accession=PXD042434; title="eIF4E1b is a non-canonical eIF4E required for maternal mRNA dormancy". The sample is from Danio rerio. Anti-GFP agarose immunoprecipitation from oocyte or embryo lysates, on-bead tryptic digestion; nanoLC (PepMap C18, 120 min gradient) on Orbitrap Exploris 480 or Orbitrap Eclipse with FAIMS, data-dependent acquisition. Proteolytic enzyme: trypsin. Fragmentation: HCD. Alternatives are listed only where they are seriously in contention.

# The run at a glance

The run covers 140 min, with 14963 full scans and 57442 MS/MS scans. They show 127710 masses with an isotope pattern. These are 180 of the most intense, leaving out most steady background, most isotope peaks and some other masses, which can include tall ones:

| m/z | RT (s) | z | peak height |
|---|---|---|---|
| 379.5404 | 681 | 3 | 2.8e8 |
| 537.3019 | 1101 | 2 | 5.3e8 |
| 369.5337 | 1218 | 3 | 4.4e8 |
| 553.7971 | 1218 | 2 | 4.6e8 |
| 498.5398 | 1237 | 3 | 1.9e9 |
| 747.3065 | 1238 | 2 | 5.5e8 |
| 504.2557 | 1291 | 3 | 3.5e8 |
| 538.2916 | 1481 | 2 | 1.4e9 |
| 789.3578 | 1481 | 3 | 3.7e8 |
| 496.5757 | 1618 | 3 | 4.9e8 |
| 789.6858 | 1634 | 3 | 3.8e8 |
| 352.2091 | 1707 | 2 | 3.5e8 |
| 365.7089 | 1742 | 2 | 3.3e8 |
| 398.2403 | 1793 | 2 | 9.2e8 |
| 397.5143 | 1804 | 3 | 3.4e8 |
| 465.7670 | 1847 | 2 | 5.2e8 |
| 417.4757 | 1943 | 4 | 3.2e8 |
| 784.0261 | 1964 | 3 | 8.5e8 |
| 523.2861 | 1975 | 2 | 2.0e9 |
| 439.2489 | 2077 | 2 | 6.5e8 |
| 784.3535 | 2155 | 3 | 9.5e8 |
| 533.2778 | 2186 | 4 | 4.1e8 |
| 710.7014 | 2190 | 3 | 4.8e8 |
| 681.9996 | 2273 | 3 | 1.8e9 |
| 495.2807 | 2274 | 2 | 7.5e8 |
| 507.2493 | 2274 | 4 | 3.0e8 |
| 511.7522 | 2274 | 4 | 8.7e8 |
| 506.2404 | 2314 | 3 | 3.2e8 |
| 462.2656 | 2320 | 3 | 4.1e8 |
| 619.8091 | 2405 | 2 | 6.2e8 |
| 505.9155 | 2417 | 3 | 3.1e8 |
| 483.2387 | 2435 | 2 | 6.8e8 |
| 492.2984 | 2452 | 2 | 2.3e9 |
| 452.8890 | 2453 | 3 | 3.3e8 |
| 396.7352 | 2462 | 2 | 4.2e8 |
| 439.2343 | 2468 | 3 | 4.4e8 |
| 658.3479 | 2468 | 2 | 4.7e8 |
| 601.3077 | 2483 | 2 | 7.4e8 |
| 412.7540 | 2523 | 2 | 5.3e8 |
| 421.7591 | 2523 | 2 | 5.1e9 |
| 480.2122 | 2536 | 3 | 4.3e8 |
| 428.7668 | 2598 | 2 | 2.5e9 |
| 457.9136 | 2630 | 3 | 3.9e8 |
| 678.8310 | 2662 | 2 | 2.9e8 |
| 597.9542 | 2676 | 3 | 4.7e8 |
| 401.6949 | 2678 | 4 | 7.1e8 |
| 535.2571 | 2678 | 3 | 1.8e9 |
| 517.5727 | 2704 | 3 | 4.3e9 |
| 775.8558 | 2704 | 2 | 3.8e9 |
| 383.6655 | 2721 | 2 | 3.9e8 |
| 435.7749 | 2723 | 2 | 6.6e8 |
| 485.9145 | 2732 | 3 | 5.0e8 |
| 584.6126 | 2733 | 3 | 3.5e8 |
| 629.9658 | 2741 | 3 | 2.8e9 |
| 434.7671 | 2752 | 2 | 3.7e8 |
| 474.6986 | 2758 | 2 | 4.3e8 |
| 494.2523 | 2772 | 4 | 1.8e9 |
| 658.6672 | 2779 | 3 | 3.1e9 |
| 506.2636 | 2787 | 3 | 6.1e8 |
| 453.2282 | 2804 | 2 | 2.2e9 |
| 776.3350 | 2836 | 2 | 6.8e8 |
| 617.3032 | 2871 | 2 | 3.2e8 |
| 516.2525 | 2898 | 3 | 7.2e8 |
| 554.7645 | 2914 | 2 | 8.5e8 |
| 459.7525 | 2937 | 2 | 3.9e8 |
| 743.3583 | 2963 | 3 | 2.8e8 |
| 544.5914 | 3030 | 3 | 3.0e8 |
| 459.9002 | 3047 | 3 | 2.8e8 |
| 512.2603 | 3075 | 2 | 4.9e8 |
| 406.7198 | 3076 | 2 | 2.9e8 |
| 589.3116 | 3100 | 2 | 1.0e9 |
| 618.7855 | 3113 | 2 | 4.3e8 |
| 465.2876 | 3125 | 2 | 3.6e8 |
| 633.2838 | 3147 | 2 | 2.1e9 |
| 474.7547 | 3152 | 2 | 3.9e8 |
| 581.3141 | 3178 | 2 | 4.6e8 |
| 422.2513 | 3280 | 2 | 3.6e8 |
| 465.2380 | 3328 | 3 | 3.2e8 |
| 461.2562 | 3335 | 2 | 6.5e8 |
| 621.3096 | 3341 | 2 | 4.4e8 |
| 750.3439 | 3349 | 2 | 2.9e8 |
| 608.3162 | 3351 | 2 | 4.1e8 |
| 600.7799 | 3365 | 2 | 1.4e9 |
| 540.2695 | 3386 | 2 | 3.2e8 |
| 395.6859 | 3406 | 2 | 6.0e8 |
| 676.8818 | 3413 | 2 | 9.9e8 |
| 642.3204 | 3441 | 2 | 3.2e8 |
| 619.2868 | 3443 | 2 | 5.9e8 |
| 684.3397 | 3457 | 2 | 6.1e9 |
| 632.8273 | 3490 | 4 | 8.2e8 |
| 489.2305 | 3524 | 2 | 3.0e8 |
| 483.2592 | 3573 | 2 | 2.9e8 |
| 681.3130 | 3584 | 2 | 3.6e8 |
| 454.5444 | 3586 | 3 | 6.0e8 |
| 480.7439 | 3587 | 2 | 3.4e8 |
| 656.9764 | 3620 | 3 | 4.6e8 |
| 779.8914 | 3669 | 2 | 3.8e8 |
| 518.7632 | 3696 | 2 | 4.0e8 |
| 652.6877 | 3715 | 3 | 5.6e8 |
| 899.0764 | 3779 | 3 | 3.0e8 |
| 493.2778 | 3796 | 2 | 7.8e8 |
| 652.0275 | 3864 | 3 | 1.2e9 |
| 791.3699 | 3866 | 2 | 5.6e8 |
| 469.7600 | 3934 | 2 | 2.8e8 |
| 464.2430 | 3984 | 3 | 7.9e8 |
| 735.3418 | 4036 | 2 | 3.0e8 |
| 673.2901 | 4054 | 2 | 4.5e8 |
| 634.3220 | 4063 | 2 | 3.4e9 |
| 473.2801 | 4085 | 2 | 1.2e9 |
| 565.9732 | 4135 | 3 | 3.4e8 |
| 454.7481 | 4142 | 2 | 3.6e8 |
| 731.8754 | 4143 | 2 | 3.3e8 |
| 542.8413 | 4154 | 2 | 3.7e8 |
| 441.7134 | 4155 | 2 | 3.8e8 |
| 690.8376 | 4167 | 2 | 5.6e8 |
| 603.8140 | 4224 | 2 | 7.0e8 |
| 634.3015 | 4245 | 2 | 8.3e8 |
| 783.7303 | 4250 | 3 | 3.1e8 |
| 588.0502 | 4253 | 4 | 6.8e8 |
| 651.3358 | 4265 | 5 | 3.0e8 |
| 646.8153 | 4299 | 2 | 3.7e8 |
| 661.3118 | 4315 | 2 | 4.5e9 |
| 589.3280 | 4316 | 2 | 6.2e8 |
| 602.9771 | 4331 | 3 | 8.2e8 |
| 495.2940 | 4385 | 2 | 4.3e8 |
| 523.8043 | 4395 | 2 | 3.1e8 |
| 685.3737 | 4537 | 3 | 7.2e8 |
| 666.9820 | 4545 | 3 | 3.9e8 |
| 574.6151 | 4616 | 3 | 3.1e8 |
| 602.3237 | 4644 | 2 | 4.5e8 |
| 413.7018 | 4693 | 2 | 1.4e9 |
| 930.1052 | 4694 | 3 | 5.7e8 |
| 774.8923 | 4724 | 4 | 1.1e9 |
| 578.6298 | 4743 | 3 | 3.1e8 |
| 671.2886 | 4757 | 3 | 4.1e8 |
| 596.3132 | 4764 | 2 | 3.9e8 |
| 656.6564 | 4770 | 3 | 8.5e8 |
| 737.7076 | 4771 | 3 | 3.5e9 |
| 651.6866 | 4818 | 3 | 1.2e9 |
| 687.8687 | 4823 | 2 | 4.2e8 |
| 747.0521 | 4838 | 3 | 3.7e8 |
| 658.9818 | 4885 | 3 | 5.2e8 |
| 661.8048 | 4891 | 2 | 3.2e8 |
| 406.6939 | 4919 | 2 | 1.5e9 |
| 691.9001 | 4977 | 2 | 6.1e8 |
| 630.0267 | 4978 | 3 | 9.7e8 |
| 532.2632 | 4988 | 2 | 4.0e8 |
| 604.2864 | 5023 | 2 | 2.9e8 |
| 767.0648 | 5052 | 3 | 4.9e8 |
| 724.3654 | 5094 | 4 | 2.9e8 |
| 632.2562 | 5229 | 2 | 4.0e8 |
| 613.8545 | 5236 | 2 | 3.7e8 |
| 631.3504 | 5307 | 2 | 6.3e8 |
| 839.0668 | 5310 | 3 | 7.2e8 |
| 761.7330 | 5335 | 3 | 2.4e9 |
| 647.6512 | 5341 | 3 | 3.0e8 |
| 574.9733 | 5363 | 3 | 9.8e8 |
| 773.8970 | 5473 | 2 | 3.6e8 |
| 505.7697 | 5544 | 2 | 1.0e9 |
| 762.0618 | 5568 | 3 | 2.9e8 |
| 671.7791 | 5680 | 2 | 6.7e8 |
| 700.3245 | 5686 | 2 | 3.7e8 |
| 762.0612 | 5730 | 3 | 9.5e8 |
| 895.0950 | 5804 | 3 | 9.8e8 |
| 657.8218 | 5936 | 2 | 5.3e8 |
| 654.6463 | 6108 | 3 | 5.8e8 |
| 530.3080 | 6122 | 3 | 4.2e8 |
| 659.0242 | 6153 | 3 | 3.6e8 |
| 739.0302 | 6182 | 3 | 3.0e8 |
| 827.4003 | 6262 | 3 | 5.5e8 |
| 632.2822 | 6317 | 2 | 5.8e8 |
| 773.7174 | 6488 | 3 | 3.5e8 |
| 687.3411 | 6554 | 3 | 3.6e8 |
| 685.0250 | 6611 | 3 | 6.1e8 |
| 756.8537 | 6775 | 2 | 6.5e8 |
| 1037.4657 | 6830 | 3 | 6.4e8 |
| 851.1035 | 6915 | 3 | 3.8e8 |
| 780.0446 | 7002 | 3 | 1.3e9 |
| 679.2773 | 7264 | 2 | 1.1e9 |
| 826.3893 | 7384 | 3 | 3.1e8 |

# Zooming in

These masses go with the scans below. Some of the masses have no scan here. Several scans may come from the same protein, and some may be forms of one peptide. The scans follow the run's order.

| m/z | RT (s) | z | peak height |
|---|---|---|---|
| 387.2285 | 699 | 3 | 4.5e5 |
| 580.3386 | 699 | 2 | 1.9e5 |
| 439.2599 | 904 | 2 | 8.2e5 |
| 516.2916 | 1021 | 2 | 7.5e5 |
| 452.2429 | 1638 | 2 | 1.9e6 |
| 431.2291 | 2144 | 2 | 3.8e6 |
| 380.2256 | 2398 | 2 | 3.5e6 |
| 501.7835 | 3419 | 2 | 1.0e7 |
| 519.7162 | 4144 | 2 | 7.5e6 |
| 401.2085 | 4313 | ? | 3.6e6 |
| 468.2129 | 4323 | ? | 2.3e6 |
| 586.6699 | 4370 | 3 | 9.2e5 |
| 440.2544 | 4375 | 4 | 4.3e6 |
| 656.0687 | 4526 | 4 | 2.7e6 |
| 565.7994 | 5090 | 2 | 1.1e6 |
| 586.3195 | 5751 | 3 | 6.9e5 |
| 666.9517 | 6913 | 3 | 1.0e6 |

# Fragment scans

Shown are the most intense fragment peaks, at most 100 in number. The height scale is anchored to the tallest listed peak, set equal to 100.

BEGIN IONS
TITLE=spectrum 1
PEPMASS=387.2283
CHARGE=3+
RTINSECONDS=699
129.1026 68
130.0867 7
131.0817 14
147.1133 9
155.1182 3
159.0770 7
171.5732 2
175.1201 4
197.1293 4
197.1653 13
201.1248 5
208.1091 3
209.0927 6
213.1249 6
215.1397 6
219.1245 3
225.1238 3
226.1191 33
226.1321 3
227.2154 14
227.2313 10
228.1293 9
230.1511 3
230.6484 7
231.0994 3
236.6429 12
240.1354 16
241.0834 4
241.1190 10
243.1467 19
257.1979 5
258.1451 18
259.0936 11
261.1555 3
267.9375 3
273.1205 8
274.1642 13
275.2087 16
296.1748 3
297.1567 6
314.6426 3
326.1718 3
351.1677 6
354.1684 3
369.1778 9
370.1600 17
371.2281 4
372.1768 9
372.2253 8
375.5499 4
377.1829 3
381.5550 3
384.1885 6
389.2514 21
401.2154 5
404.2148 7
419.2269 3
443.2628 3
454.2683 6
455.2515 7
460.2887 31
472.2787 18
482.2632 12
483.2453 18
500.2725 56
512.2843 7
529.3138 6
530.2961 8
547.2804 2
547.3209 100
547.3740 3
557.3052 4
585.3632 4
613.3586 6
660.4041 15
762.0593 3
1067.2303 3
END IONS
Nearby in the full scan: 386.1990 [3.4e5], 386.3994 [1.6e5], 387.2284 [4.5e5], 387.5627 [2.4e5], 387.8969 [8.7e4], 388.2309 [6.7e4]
Peak assignments: y1+ (147.11) | y2+ (275.21) | y3+ (389.25) | y4+ (460.29) | y4++ (230.65) | y5+ (547.32) | y5++ (274.16) | y6+ (660.40) | b2+ (258.15) | b4+ (500.27) | b5+ (613.36) | y1-H2O+ (129.10) | y1-NH3+ (130.09) | y2-H2O+ (257.20) | y3-NH3+ (372.23) | y4-NH3+ (443.26) | y5-H2O+ (529.31) | y5-NH3+ (530.30) | b2-H2O+ (240.14) | b2-NH3+ (241.12) | b3-H2O+ (369.18) | b3-NH3+ (370.16) | b4-H2O+ (482.26) | b4-NH3+ (483.25) | a2+ (230.15) | a4+ (472.28) | a5+ (585.36) | precursor-NH3+++ (381.56) | internal SA-CO (131.08) | internal SA (159.08) | internal LS (201.12) | internal EE-CO (231.10) | internal EE-H2O (241.08) | internal NK (243.15) | internal EE (259.09) | internal SAN (273.12) | internal EEI-H2O (354.17) | internal EEI (372.18) | internal SANK (401.22)
Possible sequences:
1. KEEILSANKK - 0.99
From: Delta-1-pyrroline-5-carboxylate synthase (aldh18a1, A0A8M3B4R7)

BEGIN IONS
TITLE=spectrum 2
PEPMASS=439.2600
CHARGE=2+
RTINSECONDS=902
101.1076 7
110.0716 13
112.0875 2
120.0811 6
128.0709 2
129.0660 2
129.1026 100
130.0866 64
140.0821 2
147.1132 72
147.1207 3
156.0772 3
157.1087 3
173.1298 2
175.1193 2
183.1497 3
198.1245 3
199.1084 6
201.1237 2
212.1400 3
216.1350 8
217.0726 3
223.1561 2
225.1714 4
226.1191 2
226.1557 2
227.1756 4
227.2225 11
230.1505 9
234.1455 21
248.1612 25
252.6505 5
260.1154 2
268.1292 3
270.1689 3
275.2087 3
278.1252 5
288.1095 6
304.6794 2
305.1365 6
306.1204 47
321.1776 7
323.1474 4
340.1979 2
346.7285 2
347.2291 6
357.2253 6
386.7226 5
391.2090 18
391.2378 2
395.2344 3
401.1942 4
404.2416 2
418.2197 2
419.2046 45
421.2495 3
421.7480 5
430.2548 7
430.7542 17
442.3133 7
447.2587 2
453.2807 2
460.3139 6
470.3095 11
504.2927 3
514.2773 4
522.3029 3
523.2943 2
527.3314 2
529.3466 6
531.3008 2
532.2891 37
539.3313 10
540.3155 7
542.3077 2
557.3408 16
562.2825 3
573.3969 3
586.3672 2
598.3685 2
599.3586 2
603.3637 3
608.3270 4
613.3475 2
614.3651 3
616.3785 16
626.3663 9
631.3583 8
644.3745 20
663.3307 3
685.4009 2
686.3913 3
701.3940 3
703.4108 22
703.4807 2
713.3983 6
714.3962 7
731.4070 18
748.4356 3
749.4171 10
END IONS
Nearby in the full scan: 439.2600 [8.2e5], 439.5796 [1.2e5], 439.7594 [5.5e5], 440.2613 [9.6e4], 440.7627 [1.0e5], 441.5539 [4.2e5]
Peak assignments: y1+ (147.11) | y2+ (234.15) | y3+ (321.18) | y6+ (608.33) | b3+ (357.23) | b4+ (470.31) | b5+ (557.34) | b6+ (644.37) | b7+ (731.41) | y1-H2O+ (129.10) | y1-NH3+ (130.09) | y2-H2O+ (216.14) | b3-NH3+ (340.20) | b4-NH3+ (453.28) | b5-H2O+ (539.33) | b5-NH3+ (540.32) | b5-H2O++ (270.17) | b6-H2O+ (626.37) | b7-H2O+ (713.40) | a4+ (442.31) | a5+ (529.35) | a6+ (616.38) | a7+ (703.41) | precursor-H2O++ (430.25) | Imm-K (101.11) | Imm-R-NH3 (112.09)
Possible sequences:
1. RLSLSSSK - 0.95
2. RISISSSK - 0.05
The I/L forms fit the peaks equally well.
From: Delta-1-pyrroline-5-carboxylate synthase (aldh18a1, A0A8M3B4R7)

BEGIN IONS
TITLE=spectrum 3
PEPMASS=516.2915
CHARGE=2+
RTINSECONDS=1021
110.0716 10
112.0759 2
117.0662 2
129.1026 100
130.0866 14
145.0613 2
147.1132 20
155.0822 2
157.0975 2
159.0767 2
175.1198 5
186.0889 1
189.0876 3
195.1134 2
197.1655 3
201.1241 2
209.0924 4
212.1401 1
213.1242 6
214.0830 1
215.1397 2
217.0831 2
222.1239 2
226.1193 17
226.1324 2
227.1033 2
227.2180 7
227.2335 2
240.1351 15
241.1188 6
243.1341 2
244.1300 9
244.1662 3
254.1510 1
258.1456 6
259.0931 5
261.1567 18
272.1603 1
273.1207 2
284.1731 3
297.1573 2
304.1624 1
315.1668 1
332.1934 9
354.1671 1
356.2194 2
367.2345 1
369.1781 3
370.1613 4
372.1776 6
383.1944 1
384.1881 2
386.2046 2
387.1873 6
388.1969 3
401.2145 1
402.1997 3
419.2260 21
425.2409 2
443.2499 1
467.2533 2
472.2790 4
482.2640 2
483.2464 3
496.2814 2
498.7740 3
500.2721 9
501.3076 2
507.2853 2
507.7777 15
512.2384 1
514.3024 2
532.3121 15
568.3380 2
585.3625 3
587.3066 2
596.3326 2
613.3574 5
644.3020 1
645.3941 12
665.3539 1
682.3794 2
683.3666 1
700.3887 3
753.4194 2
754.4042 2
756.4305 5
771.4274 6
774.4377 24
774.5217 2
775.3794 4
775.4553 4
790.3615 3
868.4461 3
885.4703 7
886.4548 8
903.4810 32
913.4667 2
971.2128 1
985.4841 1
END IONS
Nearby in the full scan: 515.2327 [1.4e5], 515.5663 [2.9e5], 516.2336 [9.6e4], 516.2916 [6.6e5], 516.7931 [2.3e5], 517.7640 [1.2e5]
Against scan 1, the neutral mass is about 128.09 Da lighter. Shared peaks include that scan's b2+, b4+, b5+ and y1+. Shifted by that mass: scan 1's y3+ to 261.16 (y2+ here), y4+ to 332.19 (y3+ here), y5+ to 419.23 (y4+ here), y6+ to 532.31 (y5+ here).
Peak assignments: y1+ (147.11) | y2+ (261.16) | y3+ (332.19) | y4+ (419.23) | y5+ (532.31) | y6+ (645.39) | y7+ (774.44) | y8+ (903.48) | b2+ (258.15) | b3+ (387.19) | b4+ (500.27) | b5+ (613.36) | b6+ (700.39) | b7+ (771.43) | b8+ (885.47) | y1-H2O+ (129.10) | y1-NH3+ (130.09) | y2-NH3+ (244.13) | y3-NH3+ (315.17) | y4-H2O+ (401.21) | y4-NH3+ (402.20) | y5-H2O+ (514.30) | y7-H2O+ (756.43) | y8-NH3+ (886.45) | b2-H2O+ (240.14) | b2-NH3+ (241.12) | b3-H2O+ (369.18) | b3-NH3+ (370.16) | b4-H2O+ (482.26) | b4-NH3+ (483.25) | b5-NH3+ (596.33) | b6-H2O+ (682.38) | b6-NH3+ (683.37) | b7-H2O+ (753.42) | b7-NH3+ (754.40) | b8-NH3+ (868.45) | a4+ (472.28) | a5+ (585.36) | precursor-H2O++ (507.29) | precursor-NH3++ (507.78) | internal SA (159.08) | internal AN (186.09) | internal LS (201.12) | internal EI-CO (215.14) | internal EI (243.13) | internal LSA-H2O (254.15) | internal EE (259.09) | internal LSA (272.16) | internal SAN (273.12) | internal EEI-H2O (354.17) | internal EIL (356.22) | internal EEI (372.18) | internal LSAN (386.20) | internal EILS (443.25)
Possible sequences:
1. KEEILSANK - 0.99
From: Delta-1-pyrroline-5-carboxylate synthase (aldh18a1, A0A8M3B4R7)

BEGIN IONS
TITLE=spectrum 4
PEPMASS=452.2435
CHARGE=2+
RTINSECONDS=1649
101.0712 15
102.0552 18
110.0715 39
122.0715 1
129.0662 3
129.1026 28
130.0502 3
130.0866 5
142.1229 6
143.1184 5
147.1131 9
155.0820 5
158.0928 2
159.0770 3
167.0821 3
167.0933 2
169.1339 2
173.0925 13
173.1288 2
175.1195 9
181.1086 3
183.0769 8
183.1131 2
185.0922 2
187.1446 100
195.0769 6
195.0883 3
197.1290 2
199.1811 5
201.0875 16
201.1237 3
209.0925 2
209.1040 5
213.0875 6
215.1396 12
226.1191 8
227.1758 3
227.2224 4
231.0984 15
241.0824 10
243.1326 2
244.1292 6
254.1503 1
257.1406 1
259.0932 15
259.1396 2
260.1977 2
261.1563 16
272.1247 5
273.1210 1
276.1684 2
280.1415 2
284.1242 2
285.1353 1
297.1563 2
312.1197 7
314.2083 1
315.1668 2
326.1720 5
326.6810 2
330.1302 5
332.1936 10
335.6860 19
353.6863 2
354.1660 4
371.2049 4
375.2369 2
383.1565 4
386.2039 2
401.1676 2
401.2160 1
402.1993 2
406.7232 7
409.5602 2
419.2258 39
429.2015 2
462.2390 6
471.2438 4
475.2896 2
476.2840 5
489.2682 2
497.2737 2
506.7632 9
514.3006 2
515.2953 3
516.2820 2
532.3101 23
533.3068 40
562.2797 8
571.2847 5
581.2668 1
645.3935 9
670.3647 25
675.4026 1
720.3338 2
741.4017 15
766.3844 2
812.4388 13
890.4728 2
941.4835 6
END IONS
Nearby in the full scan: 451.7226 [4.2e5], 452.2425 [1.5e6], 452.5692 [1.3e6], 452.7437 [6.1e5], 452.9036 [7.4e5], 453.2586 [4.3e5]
Against scan 3, this peptide measures about 128.10 Da lighter. Shared peaks include that scan's y1+, y2+, y3+, y4+, y5+ and y6+. Shifted by that mass: scan 3's b3+ to 259.09 (b2+ here).
Peak assignments: y1+ (147.11) | y2+ (261.16) | y3+ (332.19) | y4+ (419.23) | y5+ (532.31) | y6+ (645.39) | b2+ (259.09) | y1-H2O+ (129.10) | y1-NH3+ (130.09) | y2-NH3+ (244.13) | y3-NH3+ (315.17) | y4-H2O+ (401.22) | y4-NH3+ (402.20) | y5-H2O+ (514.30) | b2-H2O+ (241.08) | b3-H2O+ (354.17) | a1+ (102.06) | a2+ (231.10) | internal SAN (273.12) | internal ILS (314.21) | internal LSAN (386.20)
Possible sequences:
1. EEILSANK - 0.99
From: Delta-1-pyrroline-5-carboxylate synthase (aldh18a1, A0A8M3B4R7)
Another precursor seems to contribute: TIEAEAAHGTVTR, 3+, precursor 452.57. Ions: y1+ (175.12) | b2+ (215.14) | y2+ (276.17) | y3+ (375.24) | y4+ (476.28) | y5+ (533.31) | y6+ (670.36) | y7+ (741.40) | y8+ (812.44) | y9+ (941.48)

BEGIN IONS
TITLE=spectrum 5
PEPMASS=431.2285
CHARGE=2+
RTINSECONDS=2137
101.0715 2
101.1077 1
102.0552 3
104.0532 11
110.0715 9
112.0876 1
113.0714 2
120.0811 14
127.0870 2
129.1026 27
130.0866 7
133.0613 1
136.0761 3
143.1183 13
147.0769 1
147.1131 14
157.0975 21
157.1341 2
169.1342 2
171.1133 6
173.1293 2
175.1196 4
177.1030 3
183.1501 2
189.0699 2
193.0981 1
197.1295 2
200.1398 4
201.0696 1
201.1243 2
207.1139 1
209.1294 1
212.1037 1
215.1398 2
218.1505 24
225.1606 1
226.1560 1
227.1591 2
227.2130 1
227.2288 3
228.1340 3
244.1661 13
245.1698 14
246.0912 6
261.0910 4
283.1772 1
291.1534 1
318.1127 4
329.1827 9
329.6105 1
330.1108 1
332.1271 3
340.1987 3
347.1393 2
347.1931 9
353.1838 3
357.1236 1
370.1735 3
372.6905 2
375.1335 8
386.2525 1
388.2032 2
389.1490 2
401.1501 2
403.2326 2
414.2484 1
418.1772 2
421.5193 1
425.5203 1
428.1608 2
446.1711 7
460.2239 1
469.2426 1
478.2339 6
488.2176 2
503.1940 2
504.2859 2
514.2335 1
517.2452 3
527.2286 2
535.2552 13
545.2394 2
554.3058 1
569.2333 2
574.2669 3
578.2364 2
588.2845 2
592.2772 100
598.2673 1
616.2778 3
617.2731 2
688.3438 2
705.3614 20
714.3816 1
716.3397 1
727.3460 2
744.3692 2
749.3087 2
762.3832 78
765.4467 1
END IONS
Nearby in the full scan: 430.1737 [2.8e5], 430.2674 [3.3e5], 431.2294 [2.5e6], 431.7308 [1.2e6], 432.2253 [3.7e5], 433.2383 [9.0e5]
Peak assignments: y1+ (147.11) | y2+ (218.15) | y3+ (347.19) | y4+ (478.23) | y5+ (535.26) | y6+ (592.28) | y7+ (705.36) | y7++ (353.18) | y8+ (762.38) | b2+ (157.10) | y1-NH3+ (130.09) | y2-H2O+ (200.14) | y2-NH3+ (201.12) | y3-H2O+ (329.18) | y4-H2O+ (460.22) | y5-H2O+ (517.25) | y6-H2O+ (574.27) | y8-H2O+ (744.37) | y8-H2O++ (372.69) | a2+ (129.10) | internal GI-CO (143.12) | internal GI (171.11) | internal GM (189.07) | internal GIG (228.13) | internal GGM (246.09) | internal ME (261.09) | internal GME (318.11) | internal MEA (332.13) | internal GGME (375.13) | internal GMEA (389.15) | Imm-K (101.11) | Imm-E (102.06) | Imm-M (104.05)
Possible sequences:
1. VGIGGMEAK - 0.99
From: Delta-1-pyrroline-5-carboxylate synthase (aldh18a1, A0A8M3B4R7)

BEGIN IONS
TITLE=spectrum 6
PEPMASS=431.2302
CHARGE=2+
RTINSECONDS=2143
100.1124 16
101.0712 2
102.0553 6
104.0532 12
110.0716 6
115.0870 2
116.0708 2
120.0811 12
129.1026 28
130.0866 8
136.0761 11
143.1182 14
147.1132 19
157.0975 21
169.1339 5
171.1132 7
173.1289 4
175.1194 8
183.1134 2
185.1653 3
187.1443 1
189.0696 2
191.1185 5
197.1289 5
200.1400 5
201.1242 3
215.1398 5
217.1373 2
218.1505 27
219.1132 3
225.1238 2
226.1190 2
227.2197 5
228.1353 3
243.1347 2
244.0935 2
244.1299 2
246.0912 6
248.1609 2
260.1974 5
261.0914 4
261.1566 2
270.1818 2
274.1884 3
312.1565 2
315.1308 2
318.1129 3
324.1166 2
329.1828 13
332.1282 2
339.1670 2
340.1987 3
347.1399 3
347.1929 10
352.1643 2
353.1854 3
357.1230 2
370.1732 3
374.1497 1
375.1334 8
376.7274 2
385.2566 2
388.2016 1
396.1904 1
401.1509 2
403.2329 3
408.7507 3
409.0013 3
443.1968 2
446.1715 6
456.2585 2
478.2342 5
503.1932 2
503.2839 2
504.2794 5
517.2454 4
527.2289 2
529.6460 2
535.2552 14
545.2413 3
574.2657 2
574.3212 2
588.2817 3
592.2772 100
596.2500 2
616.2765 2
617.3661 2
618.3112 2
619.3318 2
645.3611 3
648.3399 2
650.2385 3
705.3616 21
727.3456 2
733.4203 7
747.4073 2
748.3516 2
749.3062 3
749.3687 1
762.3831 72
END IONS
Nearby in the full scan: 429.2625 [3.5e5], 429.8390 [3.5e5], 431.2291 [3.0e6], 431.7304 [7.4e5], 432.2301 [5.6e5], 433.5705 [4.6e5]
The same precursor as scan 5 and at about the same time. The peaks in common include scan 5's y2+, y3+, y4+, y5+, y6+, y7+, y7++ and y8+.
Peak assignments: y1+ (147.11) | y2+ (218.15) | y3+ (347.19) | y4+ (478.23) | y5+ (535.26) | y6+ (592.28) | y7+ (705.36) | y7++ (353.19) | y8+ (762.38) | b2+ (157.10) | b3+ (270.18) | y1-NH3+ (130.09) | y2-H2O+ (200.14) | y2-NH3+ (201.12) | y3-H2O+ (329.18) | y5-H2O+ (517.25) | y6-H2O+ (574.27) | a2+ (129.10) | internal GI-CO (143.12) | internal GI (171.11) | internal GM (189.07) | internal GIG (228.14) | internal GGM (246.09) | internal ME (261.09) | internal GME (318.11) | internal MEA (332.13) | internal GGME (375.13) | Imm-E (102.06) | Imm-M (104.05)
Possible sequences:
1. VGIGGMEAK - 0.99
From: Delta-1-pyrroline-5-carboxylate synthase (aldh18a1, A0A8M3B4R7)

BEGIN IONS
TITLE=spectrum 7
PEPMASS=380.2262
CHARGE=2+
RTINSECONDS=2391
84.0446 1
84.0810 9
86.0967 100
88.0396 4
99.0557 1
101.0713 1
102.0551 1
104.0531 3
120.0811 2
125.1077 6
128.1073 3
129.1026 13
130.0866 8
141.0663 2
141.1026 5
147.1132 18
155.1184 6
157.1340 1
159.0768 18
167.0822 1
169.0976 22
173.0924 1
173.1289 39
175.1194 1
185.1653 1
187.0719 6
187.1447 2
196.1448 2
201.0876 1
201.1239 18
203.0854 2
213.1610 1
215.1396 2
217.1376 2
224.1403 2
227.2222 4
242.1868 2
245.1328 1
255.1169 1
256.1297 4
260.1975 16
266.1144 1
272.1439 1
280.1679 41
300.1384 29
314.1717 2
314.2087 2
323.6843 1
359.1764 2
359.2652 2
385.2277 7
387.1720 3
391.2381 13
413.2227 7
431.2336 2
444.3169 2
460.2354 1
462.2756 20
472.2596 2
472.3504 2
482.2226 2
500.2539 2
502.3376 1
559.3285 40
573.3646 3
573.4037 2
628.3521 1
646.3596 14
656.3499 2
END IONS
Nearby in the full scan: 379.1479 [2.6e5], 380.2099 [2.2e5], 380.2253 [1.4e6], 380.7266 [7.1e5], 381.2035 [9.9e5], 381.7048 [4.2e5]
Peak assignments: y1+ (147.11) | y2+ (260.20) | y3+ (391.24) | y4+ (462.28) | y5+ (559.33) | y5++ (280.17) | y6+ (646.36) | y6++ (323.68) | b2+ (201.12) | b5+ (500.25) | y1-H2O+ (129.10) | y1-NH3+ (130.09) | y2-H2O+ (242.19) | y6-H2O+ (628.35) | a2+ (173.13) | a5+ (472.26) | internal PA-CO (141.10) | internal PA (169.10) | internal AM (203.09) | internal ML-CO (217.14) | internal ML (245.13) | internal SPA (256.13) | internal PAM (300.14) | internal SPAM (387.17) | internal PAML (413.22) | Imm-K-NH3 (84.08) | Imm-L/I (86.10) | Imm-M (104.05)
Possible sequences:
1. LSPAMLK - 0.95
From: Delta-1-pyrroline-5-carboxylate synthase (aldh18a1, A0A8M3B4R7) (or a close relative)

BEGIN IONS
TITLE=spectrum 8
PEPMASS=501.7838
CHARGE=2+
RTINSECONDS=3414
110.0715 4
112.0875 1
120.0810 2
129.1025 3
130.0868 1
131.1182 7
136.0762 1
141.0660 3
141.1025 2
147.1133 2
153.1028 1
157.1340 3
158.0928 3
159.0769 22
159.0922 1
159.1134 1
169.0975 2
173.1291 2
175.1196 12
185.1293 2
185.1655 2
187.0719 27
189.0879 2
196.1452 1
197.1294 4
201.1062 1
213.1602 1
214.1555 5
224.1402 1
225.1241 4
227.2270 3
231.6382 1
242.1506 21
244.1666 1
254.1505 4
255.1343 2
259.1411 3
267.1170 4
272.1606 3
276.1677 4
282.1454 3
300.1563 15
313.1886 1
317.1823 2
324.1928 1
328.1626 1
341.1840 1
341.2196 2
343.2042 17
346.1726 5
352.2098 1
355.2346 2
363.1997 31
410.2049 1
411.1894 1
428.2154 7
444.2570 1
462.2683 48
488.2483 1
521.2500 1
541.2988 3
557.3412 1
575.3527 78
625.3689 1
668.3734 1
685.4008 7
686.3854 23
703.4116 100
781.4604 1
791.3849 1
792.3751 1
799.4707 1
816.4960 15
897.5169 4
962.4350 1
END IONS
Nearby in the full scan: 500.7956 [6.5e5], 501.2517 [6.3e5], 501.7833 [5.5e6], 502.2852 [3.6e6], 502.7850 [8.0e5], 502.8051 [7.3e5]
Peak assignments: y1+ (175.12) | y2+ (276.17) | y3+ (363.20) | y4+ (462.27) | y4++ (231.64) | y5+ (575.35) | y6+ (703.41) | y6++ (352.21) | y7+ (816.50) | b2+ (187.07) | b3+ (300.16) | b4+ (428.22) | b5+ (541.30) | y1-NH3+ (158.09) | y2-NH3+ (259.14) | y3-NH3+ (346.17) | y4-H2O+ (444.26) | y5-H2O+ (557.34) | y6-H2O+ (685.40) | y6-NH3+ (686.39) | y6-H2O++ (343.20) | y7-NH3+ (799.47) | b3-H2O+ (282.15) | b4-H2O+ (410.20) | b4-NH3+ (411.19) | a2+ (159.08) | a3+ (272.16) | internal AI-CO (157.13) | internal AI (185.13) | internal LV-CO (185.17) | internal ST (189.09) | internal LV (213.16) | internal IQ-CO (214.16) | internal IQ (242.15) | internal AIQ (313.19) | internal QLV (341.22) | internal IQL (355.23) | Imm-R-NH3 (112.09)
Possible sequences:
1. DAIQLVSTR - 0.99
From: Delta-1-pyrroline-5-carboxylate synthase (aldh18a1, A0A8M3B4R7)

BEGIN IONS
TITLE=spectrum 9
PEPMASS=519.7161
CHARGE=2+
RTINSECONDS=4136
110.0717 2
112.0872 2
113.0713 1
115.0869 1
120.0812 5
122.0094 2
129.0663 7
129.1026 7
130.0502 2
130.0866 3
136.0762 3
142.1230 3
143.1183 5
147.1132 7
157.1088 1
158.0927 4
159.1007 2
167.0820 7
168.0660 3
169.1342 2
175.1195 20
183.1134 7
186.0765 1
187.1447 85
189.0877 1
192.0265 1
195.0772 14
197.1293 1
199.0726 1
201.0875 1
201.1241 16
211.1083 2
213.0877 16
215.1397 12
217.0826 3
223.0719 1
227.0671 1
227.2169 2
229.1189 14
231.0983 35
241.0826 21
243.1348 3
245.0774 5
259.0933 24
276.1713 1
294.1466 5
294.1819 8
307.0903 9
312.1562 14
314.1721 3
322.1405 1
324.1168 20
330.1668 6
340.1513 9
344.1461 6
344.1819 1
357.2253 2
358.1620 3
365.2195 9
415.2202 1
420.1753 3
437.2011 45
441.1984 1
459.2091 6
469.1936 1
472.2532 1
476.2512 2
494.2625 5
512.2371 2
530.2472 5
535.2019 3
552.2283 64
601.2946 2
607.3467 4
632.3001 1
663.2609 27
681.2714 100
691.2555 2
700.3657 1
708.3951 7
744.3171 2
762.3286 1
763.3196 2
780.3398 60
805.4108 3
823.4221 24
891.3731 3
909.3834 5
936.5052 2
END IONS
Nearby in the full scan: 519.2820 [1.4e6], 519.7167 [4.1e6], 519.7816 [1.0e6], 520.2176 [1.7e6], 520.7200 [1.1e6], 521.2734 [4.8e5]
Peak assignments: y1+ (175.12) | y2+ (324.12) | y3+ (437.20) | y4+ (552.23) | y5+ (681.27) | y6+ (780.34) | y7+ (909.38) | b2+ (259.09) | b3+ (358.16) | y1-H2O+ (157.11) | y1-NH3+ (158.09) | y2-NH3+ (307.09) | y3-NH3+ (420.18) | y4-NH3+ (535.20) | y5-H2O+ (663.26) | y6-H2O+ (762.33) | y6-NH3+ (763.32) | y7-H2O+ (891.37) | b2-H2O+ (241.08) | b3-H2O+ (340.15) | b4-H2O+ (469.19) | a2+ (231.10) | a3+ (330.17) | internal EV-CO (201.12) | internal EV-H2O (211.11) | internal ED-CO (217.08) | internal ED-H2O (227.07) | internal EV (229.12) | internal ED (245.08) | internal VED (344.15) | Imm-R-NH3 (112.09)
Possible sequences:
1. EEVEDLC[+45.9877]R - 0.90
From: Delta-1-pyrroline-5-carboxylate synthase (aldh18a1, A0A8M3B4R7)
Another precursor seems to contribute: TLDTLEAFK, 2+, precursor 519.28. Ions: y1+ (147.11) | b2+ (215.14) | y2+ (294.18) | y3+ (365.22) | y4+ (494.26) | y5+ (607.35) | y6+ (708.40) | y7+ (823.42) | y8+ (936.51)

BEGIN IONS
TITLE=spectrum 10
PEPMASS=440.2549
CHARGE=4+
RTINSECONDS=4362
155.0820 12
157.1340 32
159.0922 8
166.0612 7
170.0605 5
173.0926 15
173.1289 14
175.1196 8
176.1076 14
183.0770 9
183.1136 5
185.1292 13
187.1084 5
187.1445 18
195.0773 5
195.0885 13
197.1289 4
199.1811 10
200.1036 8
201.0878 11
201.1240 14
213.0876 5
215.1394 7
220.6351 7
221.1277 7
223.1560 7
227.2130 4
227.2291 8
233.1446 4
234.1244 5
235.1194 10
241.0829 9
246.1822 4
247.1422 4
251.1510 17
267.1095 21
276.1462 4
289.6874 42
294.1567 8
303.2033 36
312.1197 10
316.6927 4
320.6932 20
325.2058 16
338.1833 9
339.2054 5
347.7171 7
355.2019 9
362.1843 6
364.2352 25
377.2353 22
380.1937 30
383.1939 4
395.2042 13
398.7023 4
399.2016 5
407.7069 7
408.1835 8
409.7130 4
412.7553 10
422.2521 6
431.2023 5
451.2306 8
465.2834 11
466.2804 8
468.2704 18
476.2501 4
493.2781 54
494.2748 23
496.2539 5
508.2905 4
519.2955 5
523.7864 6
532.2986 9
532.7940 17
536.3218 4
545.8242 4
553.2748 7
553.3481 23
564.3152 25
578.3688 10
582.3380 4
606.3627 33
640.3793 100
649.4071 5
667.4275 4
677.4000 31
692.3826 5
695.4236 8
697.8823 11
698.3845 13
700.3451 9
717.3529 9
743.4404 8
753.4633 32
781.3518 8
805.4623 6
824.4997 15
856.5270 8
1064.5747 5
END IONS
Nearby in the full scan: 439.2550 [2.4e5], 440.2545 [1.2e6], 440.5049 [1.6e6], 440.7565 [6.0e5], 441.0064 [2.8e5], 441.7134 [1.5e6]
Peak assignments: y2+ (246.18) | y3+ (303.20) | y4++ (220.64) | y5+ (553.35) | y6+ (640.38) | y6++ (320.69) | y7+ (753.46) | y7++ (377.24) | y8+ (824.50) | y8++ (412.76) | y13++ (697.88) | b3+ (364.24) | b4+ (493.28) | b4++ (247.14) | b5+ (606.36) | b6+ (677.40) | b6++ (339.21) | b7+ (805.46) | y4-H2O+ (422.25) | y5-NH3+ (536.32) | y9-H2O++ (468.27) | y10-NH3+ (1064.57) | y10-H2O++ (532.30) | y10-NH3++ (532.79) | a2+ (199.18) | a4+ (465.28) | a5+ (578.37) | a6+ (649.41) | internal LA-CO (157.13) | internal EA-CO (173.09) | internal LS-CO (173.13) | internal EA-H2O (183.08) | internal LS-H2O (183.11) | internal LA (185.13) | internal HG (195.09) | internal AQ (200.10) | internal EA (201.09) | internal LS (201.12) | internal LH-CO (223.16) | internal LH (251.15) | internal HE (267.11) | internal HGV (294.16) | internal SIH (338.18) | internal LHE-H2O (362.18) | internal LHE (380.19) | internal SIHG (395.20) | internal HELA (451.23) | y13++ isotope (698.38)
Possible sequences:
1. ILHELAQEALSIHGVK - 0.98
From: Delta-1-pyrroline-5-carboxylate synthase (aldh18a1, A0A8M3B4R7)

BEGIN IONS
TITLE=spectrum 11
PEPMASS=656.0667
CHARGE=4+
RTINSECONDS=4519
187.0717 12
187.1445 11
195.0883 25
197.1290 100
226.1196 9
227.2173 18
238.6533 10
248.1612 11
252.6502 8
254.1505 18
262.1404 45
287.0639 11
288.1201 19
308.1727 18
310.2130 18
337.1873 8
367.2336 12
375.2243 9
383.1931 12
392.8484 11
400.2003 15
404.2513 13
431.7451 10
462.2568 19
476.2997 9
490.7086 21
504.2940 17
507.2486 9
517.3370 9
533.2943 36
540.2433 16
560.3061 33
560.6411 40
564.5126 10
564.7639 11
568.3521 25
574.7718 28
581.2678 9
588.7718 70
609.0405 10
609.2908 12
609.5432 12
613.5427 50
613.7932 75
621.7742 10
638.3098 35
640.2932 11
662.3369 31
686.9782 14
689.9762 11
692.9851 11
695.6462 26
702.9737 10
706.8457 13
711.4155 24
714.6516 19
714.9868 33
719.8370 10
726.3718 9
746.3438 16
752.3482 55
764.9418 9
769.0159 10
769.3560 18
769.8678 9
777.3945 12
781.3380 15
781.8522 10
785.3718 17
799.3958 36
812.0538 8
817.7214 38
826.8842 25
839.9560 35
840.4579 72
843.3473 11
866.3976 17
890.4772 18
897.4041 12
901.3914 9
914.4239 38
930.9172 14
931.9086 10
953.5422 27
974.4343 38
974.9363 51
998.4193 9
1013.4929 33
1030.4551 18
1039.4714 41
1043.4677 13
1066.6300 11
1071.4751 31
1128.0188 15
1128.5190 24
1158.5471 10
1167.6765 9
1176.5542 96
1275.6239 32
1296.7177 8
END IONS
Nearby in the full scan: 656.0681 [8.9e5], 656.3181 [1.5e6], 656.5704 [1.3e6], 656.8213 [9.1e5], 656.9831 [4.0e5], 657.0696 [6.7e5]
Peak assignments: y2+ (262.14) | y3+ (375.22) | y4+ (462.26) | y5+ (533.29) | y6+ (662.34) | y7+ (799.40) | y7++ (400.20) | y8+ (914.42) | y9+ (1013.49) | y9++ (507.25) | y10+ (1176.55) | y11+ (1275.62) | y11++ (638.31) | y12++ (706.85) | y13++ (781.34) | y15++ (866.40) | y16++ (930.92) | y17++ (974.43) | y18+++ (695.65) | y19++ (1071.48) | y19+++ (714.65) | y20++ (1128.02) | y20+++ (752.35) | y21+++ (785.37) | y22+++ (817.72) | y22++++ (613.54) | b4+ (367.23) | b9+ (890.48) | y8-NH3+ (897.40) | y10-H2O+ (1158.55) | internal EAS (288.12) | internal LGH (308.17) | internal IPV (310.21) | internal PVLGH (504.29) | y22++++ isotope (613.79) | y19+++ isotope (714.99) | y17++ isotope (974.94) | y20++ isotope (1128.52)
Possible sequences:
1. GIPVLGHSEGIC[+45.9877]HVYVDHEASIDK - 0.90
From: Delta-1-pyrroline-5-carboxylate synthase (aldh18a1, A0A8M3B4R7)

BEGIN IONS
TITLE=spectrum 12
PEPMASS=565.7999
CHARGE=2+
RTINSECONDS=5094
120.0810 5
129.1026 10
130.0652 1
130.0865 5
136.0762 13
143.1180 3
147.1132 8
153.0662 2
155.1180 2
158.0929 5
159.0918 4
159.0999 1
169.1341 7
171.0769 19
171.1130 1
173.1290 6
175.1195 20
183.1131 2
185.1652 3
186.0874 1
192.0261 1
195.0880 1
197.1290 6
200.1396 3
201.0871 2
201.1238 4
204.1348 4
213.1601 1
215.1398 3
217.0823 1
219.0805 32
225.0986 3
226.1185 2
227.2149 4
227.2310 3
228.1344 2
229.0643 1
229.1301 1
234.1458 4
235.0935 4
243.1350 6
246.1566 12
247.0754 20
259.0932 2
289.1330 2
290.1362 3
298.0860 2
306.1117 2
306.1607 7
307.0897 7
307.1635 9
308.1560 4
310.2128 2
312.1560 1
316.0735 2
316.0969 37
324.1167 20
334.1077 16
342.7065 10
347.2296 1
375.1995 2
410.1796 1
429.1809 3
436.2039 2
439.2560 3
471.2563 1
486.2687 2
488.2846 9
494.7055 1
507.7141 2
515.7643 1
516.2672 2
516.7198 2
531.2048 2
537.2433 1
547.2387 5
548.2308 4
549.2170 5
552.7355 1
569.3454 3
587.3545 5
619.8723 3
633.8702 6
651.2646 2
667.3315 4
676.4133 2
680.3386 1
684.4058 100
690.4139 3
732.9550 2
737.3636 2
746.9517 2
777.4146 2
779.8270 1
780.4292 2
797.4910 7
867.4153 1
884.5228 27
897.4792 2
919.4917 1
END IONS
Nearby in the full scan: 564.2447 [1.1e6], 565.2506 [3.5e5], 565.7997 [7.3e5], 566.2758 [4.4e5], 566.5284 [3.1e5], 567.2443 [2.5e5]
Peak assignments: y1+ (175.12) | y2+ (246.16) | y3+ (375.20) | y4+ (488.28) | y5+ (587.35) | y6+ (684.41) | y6++ (342.71) | y7+ (797.49) | y8+ (884.52) | b2+ (247.08) | b3+ (334.11) | y1-NH3+ (158.09) | y2-NH3+ (229.13) | y4-NH3+ (471.26) | y5-H2O+ (569.35) | b2-H2O+ (229.06) | b3-H2O+ (316.10) | b4-H2O+ (429.18) | a2+ (219.08) | a3+ (306.11) | internal PV-CO (169.13) | internal SL-CO (173.13) | internal SL-H2O (183.11) | internal VL-CO (185.17) | internal PV (197.13) | internal EA (201.09) | internal SL (201.12) | internal VL (213.16) | internal LE-CO (215.14) | internal LE (243.14) | internal LPV (310.21) | internal PVLE (439.26)
Possible sequences:
1. DMSLPVLEAR - 0.99
From: Delta-1-pyrroline-5-carboxylate synthase (aldh18a1, A0A8M3B4R7)

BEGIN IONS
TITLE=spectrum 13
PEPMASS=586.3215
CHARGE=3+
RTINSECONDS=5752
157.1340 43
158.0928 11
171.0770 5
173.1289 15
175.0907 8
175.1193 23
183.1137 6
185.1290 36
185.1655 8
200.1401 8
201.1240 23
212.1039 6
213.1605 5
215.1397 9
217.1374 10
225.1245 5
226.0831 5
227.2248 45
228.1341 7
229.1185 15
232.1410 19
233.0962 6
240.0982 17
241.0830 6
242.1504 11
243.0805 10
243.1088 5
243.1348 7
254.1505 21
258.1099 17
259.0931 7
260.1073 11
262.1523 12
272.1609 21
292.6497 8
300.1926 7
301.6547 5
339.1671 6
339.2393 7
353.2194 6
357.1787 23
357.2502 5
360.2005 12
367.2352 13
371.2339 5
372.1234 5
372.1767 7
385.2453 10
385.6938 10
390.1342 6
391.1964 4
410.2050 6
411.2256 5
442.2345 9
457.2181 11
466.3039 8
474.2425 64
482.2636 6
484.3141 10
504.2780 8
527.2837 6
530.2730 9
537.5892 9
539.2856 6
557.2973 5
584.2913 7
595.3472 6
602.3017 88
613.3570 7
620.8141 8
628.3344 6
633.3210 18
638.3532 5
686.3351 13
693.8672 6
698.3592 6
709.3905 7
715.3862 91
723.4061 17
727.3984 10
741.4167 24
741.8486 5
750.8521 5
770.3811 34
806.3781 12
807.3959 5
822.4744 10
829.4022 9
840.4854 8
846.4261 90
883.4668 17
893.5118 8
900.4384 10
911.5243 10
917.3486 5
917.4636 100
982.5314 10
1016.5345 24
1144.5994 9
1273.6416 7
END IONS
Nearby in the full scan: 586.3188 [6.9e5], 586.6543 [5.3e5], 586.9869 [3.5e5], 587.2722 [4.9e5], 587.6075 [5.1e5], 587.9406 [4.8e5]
Peak assignments: y1+ (175.12) | y2+ (232.14) | y3+ (360.20) | y4+ (474.24) | y5+ (602.30) | y5++ (301.65) | y6+ (715.39) | y7+ (846.43) | y8+ (917.46) | y9+ (1016.53) | y10+ (1144.60) | y11+ (1273.64) | b2+ (185.13) | b3+ (272.16) | b4+ (385.25) | b5+ (484.31) | b6+ (613.36) | b7+ (741.42) | b8+ (840.49) | b9+ (911.52) | y1-NH3+ (158.09) | y4-NH3+ (457.22) | y6-NH3+ (698.36) | y7-NH3+ (829.40) | y8-NH3+ (900.44) | b3-H2O+ (254.15) | b4-H2O+ (367.24) | b5-H2O+ (466.30) | b6-H2O+ (595.35) | b7-H2O+ (723.41) | b8-H2O+ (822.47) | b9-H2O+ (893.51) | a2+ (157.13) | a4+ (357.25) | internal SI-CO (173.13) | internal SI-H2O (183.11) | internal IV-CO (185.17) | internal QV-CO (200.14) | internal SI (201.12) | internal IV (213.16) | internal QV (228.13) | internal VE (229.12) | internal EQ-H2O (240.10) | internal LQ (242.15) | internal QN (243.11) | internal EQ (258.11) | internal SIV (300.19) | internal VEQ-H2O (339.17) | internal VEQ (357.18)
Possible sequences:
1. LASIVEQVAMLQNQGR - 0.99
From: Delta-1-pyrroline-5-carboxylate synthase (aldh18a1, A0A8M3B4R7)
Another precursor seems to contribute: MQEMEEVLHELESR, 3+, precursor 587.27. Ions: b2+ (260.11) | y2+ (262.15) | y3+ (391.20) | y4+ (504.28) | y5+ (633.32) | y6+ (770.38) | y7+ (883.47) | y8+ (982.53)

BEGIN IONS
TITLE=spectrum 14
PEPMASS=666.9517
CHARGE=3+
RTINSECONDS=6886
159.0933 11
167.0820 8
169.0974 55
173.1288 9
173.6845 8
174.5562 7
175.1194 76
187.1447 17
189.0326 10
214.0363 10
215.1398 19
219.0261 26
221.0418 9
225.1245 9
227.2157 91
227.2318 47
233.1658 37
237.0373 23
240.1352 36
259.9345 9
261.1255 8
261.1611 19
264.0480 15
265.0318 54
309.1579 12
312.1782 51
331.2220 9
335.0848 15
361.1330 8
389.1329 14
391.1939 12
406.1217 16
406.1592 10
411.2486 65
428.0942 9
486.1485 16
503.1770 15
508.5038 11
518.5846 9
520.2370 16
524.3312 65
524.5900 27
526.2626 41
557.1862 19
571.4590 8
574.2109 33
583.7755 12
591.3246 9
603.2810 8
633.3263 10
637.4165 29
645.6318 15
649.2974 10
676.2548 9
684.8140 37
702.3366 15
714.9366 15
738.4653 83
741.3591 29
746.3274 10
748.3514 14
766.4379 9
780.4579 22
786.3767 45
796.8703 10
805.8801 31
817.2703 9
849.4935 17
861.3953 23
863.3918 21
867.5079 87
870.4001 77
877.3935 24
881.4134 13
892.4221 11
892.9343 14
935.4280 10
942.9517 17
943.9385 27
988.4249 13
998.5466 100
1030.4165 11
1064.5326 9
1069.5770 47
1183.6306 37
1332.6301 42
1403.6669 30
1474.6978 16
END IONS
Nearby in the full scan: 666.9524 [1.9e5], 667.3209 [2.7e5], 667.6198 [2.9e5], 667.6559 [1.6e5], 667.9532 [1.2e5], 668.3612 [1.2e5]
Peak assignments: y1+ (175.12) | y2+ (312.18) | y3+ (411.25) | y4+ (524.33) | y5+ (637.42) | y6+ (738.47) | y7+ (867.51) | y8+ (998.55) | y9+ (1069.58) | y10+ (1183.63) | y11+ (1332.63) | y12+ (1403.67) | y12++ (702.34) | y13+ (1474.70) | y14++ (786.38) | y14+++ (524.59) | b2+ (265.03) | b3+ (428.09) | y7-H2O+ (849.49) | a2+ (237.04) | internal PA (169.10) | internal TL-CO (187.14) | internal TL (215.14) | internal AC[+45.9877] (221.04) | internal PAA (240.14) | internal YP (261.13) | internal C[+45.9877]N (264.05) | internal AC[+45.9877]N (335.08) | internal PAAC[+45.9877] (389.13) | internal AAC[+45.9877]N (406.12) | internal PAAC[+45.9877]N (503.18) | internal PAAC[+45.9877]NA (574.21)
Possible sequences:
1. C[+45.9877]DYPAAC[+45.9877]NAMETLLVHR - 0.90
From: Delta-1-pyrroline-5-carboxylate synthase (aldh18a1, A0A8M3B4R7)

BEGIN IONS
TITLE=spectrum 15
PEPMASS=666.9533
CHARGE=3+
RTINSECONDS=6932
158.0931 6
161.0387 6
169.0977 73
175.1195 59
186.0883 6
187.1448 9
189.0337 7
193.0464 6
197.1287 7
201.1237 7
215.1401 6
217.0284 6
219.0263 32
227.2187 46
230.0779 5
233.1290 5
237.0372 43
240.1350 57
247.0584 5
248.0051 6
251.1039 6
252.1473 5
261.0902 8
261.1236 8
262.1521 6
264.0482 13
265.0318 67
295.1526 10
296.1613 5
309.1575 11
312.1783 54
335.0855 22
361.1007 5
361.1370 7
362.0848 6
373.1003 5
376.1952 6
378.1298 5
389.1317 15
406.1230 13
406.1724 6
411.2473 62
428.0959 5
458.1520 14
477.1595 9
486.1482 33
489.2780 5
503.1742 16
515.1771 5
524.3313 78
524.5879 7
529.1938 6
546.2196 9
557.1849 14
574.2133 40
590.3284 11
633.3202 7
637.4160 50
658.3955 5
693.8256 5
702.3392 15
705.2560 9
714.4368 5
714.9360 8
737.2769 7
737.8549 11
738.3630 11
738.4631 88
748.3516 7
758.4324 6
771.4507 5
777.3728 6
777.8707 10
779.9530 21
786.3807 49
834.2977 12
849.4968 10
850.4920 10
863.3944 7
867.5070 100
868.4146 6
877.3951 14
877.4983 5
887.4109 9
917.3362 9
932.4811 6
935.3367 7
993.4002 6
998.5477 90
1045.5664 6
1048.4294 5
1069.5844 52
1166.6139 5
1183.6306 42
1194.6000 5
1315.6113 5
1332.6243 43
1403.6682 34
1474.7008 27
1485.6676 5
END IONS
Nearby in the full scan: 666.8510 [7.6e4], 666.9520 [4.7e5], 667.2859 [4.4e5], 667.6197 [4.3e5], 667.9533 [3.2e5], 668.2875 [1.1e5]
Same precursor as scan 14. Shared peaks include scan 14's y9+, y10+, y11+, y12+, y12++, y13+, y14++ and y14+++.
Peak assignments: y1+ (175.12) | y2+ (312.18) | y3+ (411.25) | y4+ (524.33) | y5+ (637.42) | y6+ (738.46) | y7+ (867.51) | y8+ (998.55) | y9+ (1069.58) | y10+ (1183.63) | y11+ (1332.62) | y12+ (1403.67) | y12++ (702.34) | y13+ (1474.70) | y13++ (737.85) | y14++ (786.38) | y14+++ (524.59) | b2+ (265.03) | b3+ (428.10) | y1-NH3+ (158.09) | y2-NH3+ (295.15) | y7-H2O+ (849.50) | y12-NH3++ (693.83) | y14-H2O++ (777.37) | y14-NH3++ (777.87) | a2+ (237.04) | internal PA (169.10) | internal NA (186.09) | internal TL-CO (187.14) | internal TL-H2O (197.13) | internal TL (215.14) | internal YP-CO (233.13) | internal PAA (240.14) | internal ME (261.09) | internal YP (261.12) | internal C[+45.9877]N (264.05) | internal AC[+45.9877]N (335.09) | internal PAAC[+45.9877] (389.13) | internal AAC[+45.9877]N (406.12) | internal PAAC[+45.9877]N (503.17) | internal PAAC[+45.9877]NA (574.21) | y13++ isotope (738.36)
Possible sequences:
1. C[+45.9877]DYPAAC[+45.9877]NAMETLLVHR - 0.90
From: Delta-1-pyrroline-5-carboxylate synthase (aldh18a1, A0A8M3B4R7)

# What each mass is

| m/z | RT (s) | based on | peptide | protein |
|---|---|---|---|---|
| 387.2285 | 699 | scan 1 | KEEILSANKK | aldh18a1 |
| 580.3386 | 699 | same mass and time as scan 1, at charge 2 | KEEILSANKK | aldh18a1 |
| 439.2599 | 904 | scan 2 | RLSLSSSK | aldh18a1 |
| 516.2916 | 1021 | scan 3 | KEEILSANK | aldh18a1 |
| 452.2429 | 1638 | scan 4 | EEILSANK | aldh18a1 |
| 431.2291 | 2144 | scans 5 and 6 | VGIGGMEAK | aldh18a1 |
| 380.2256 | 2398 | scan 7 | LSPAMLK | aldh18a1 (or a close relative) |
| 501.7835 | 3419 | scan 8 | DAIQLVSTR | aldh18a1 |
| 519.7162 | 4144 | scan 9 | EEVEDLC[+45.9877]R | aldh18a1 |
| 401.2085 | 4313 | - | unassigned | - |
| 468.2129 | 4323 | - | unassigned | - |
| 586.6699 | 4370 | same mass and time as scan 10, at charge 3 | ILHELAQEALSIHGVK | aldh18a1 |
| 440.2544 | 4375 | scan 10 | ILHELAQEALSIHGVK | aldh18a1 |
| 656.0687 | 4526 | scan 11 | GIPVLGHSEGIC[+45.9877]HVYVDHEASIDK | aldh18a1 |
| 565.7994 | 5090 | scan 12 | DMSLPVLEAR | aldh18a1 |
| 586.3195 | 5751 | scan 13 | LASIVEQVAMLQNQGR | aldh18a1 |
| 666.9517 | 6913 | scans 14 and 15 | C[+45.9877]DYPAAC[+45.9877]NAMETLLVHR | aldh18a1 |

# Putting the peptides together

- Scans 1, 2, 3, 4, 5, 6, 7, 8, 9, 10, 11, 12, 13, 14 and 15: 13 peptides of Delta-1-pyrroline-5-carboxylate synthase (aldh18a1, A0A8M3B4R7). These scans cover residues 98-113, 153-162, 306-314, 403-412, 423-437, 520-552, 578-601 and 611-627 of its 805 residues. 1 of the peptides could also come from a close relative.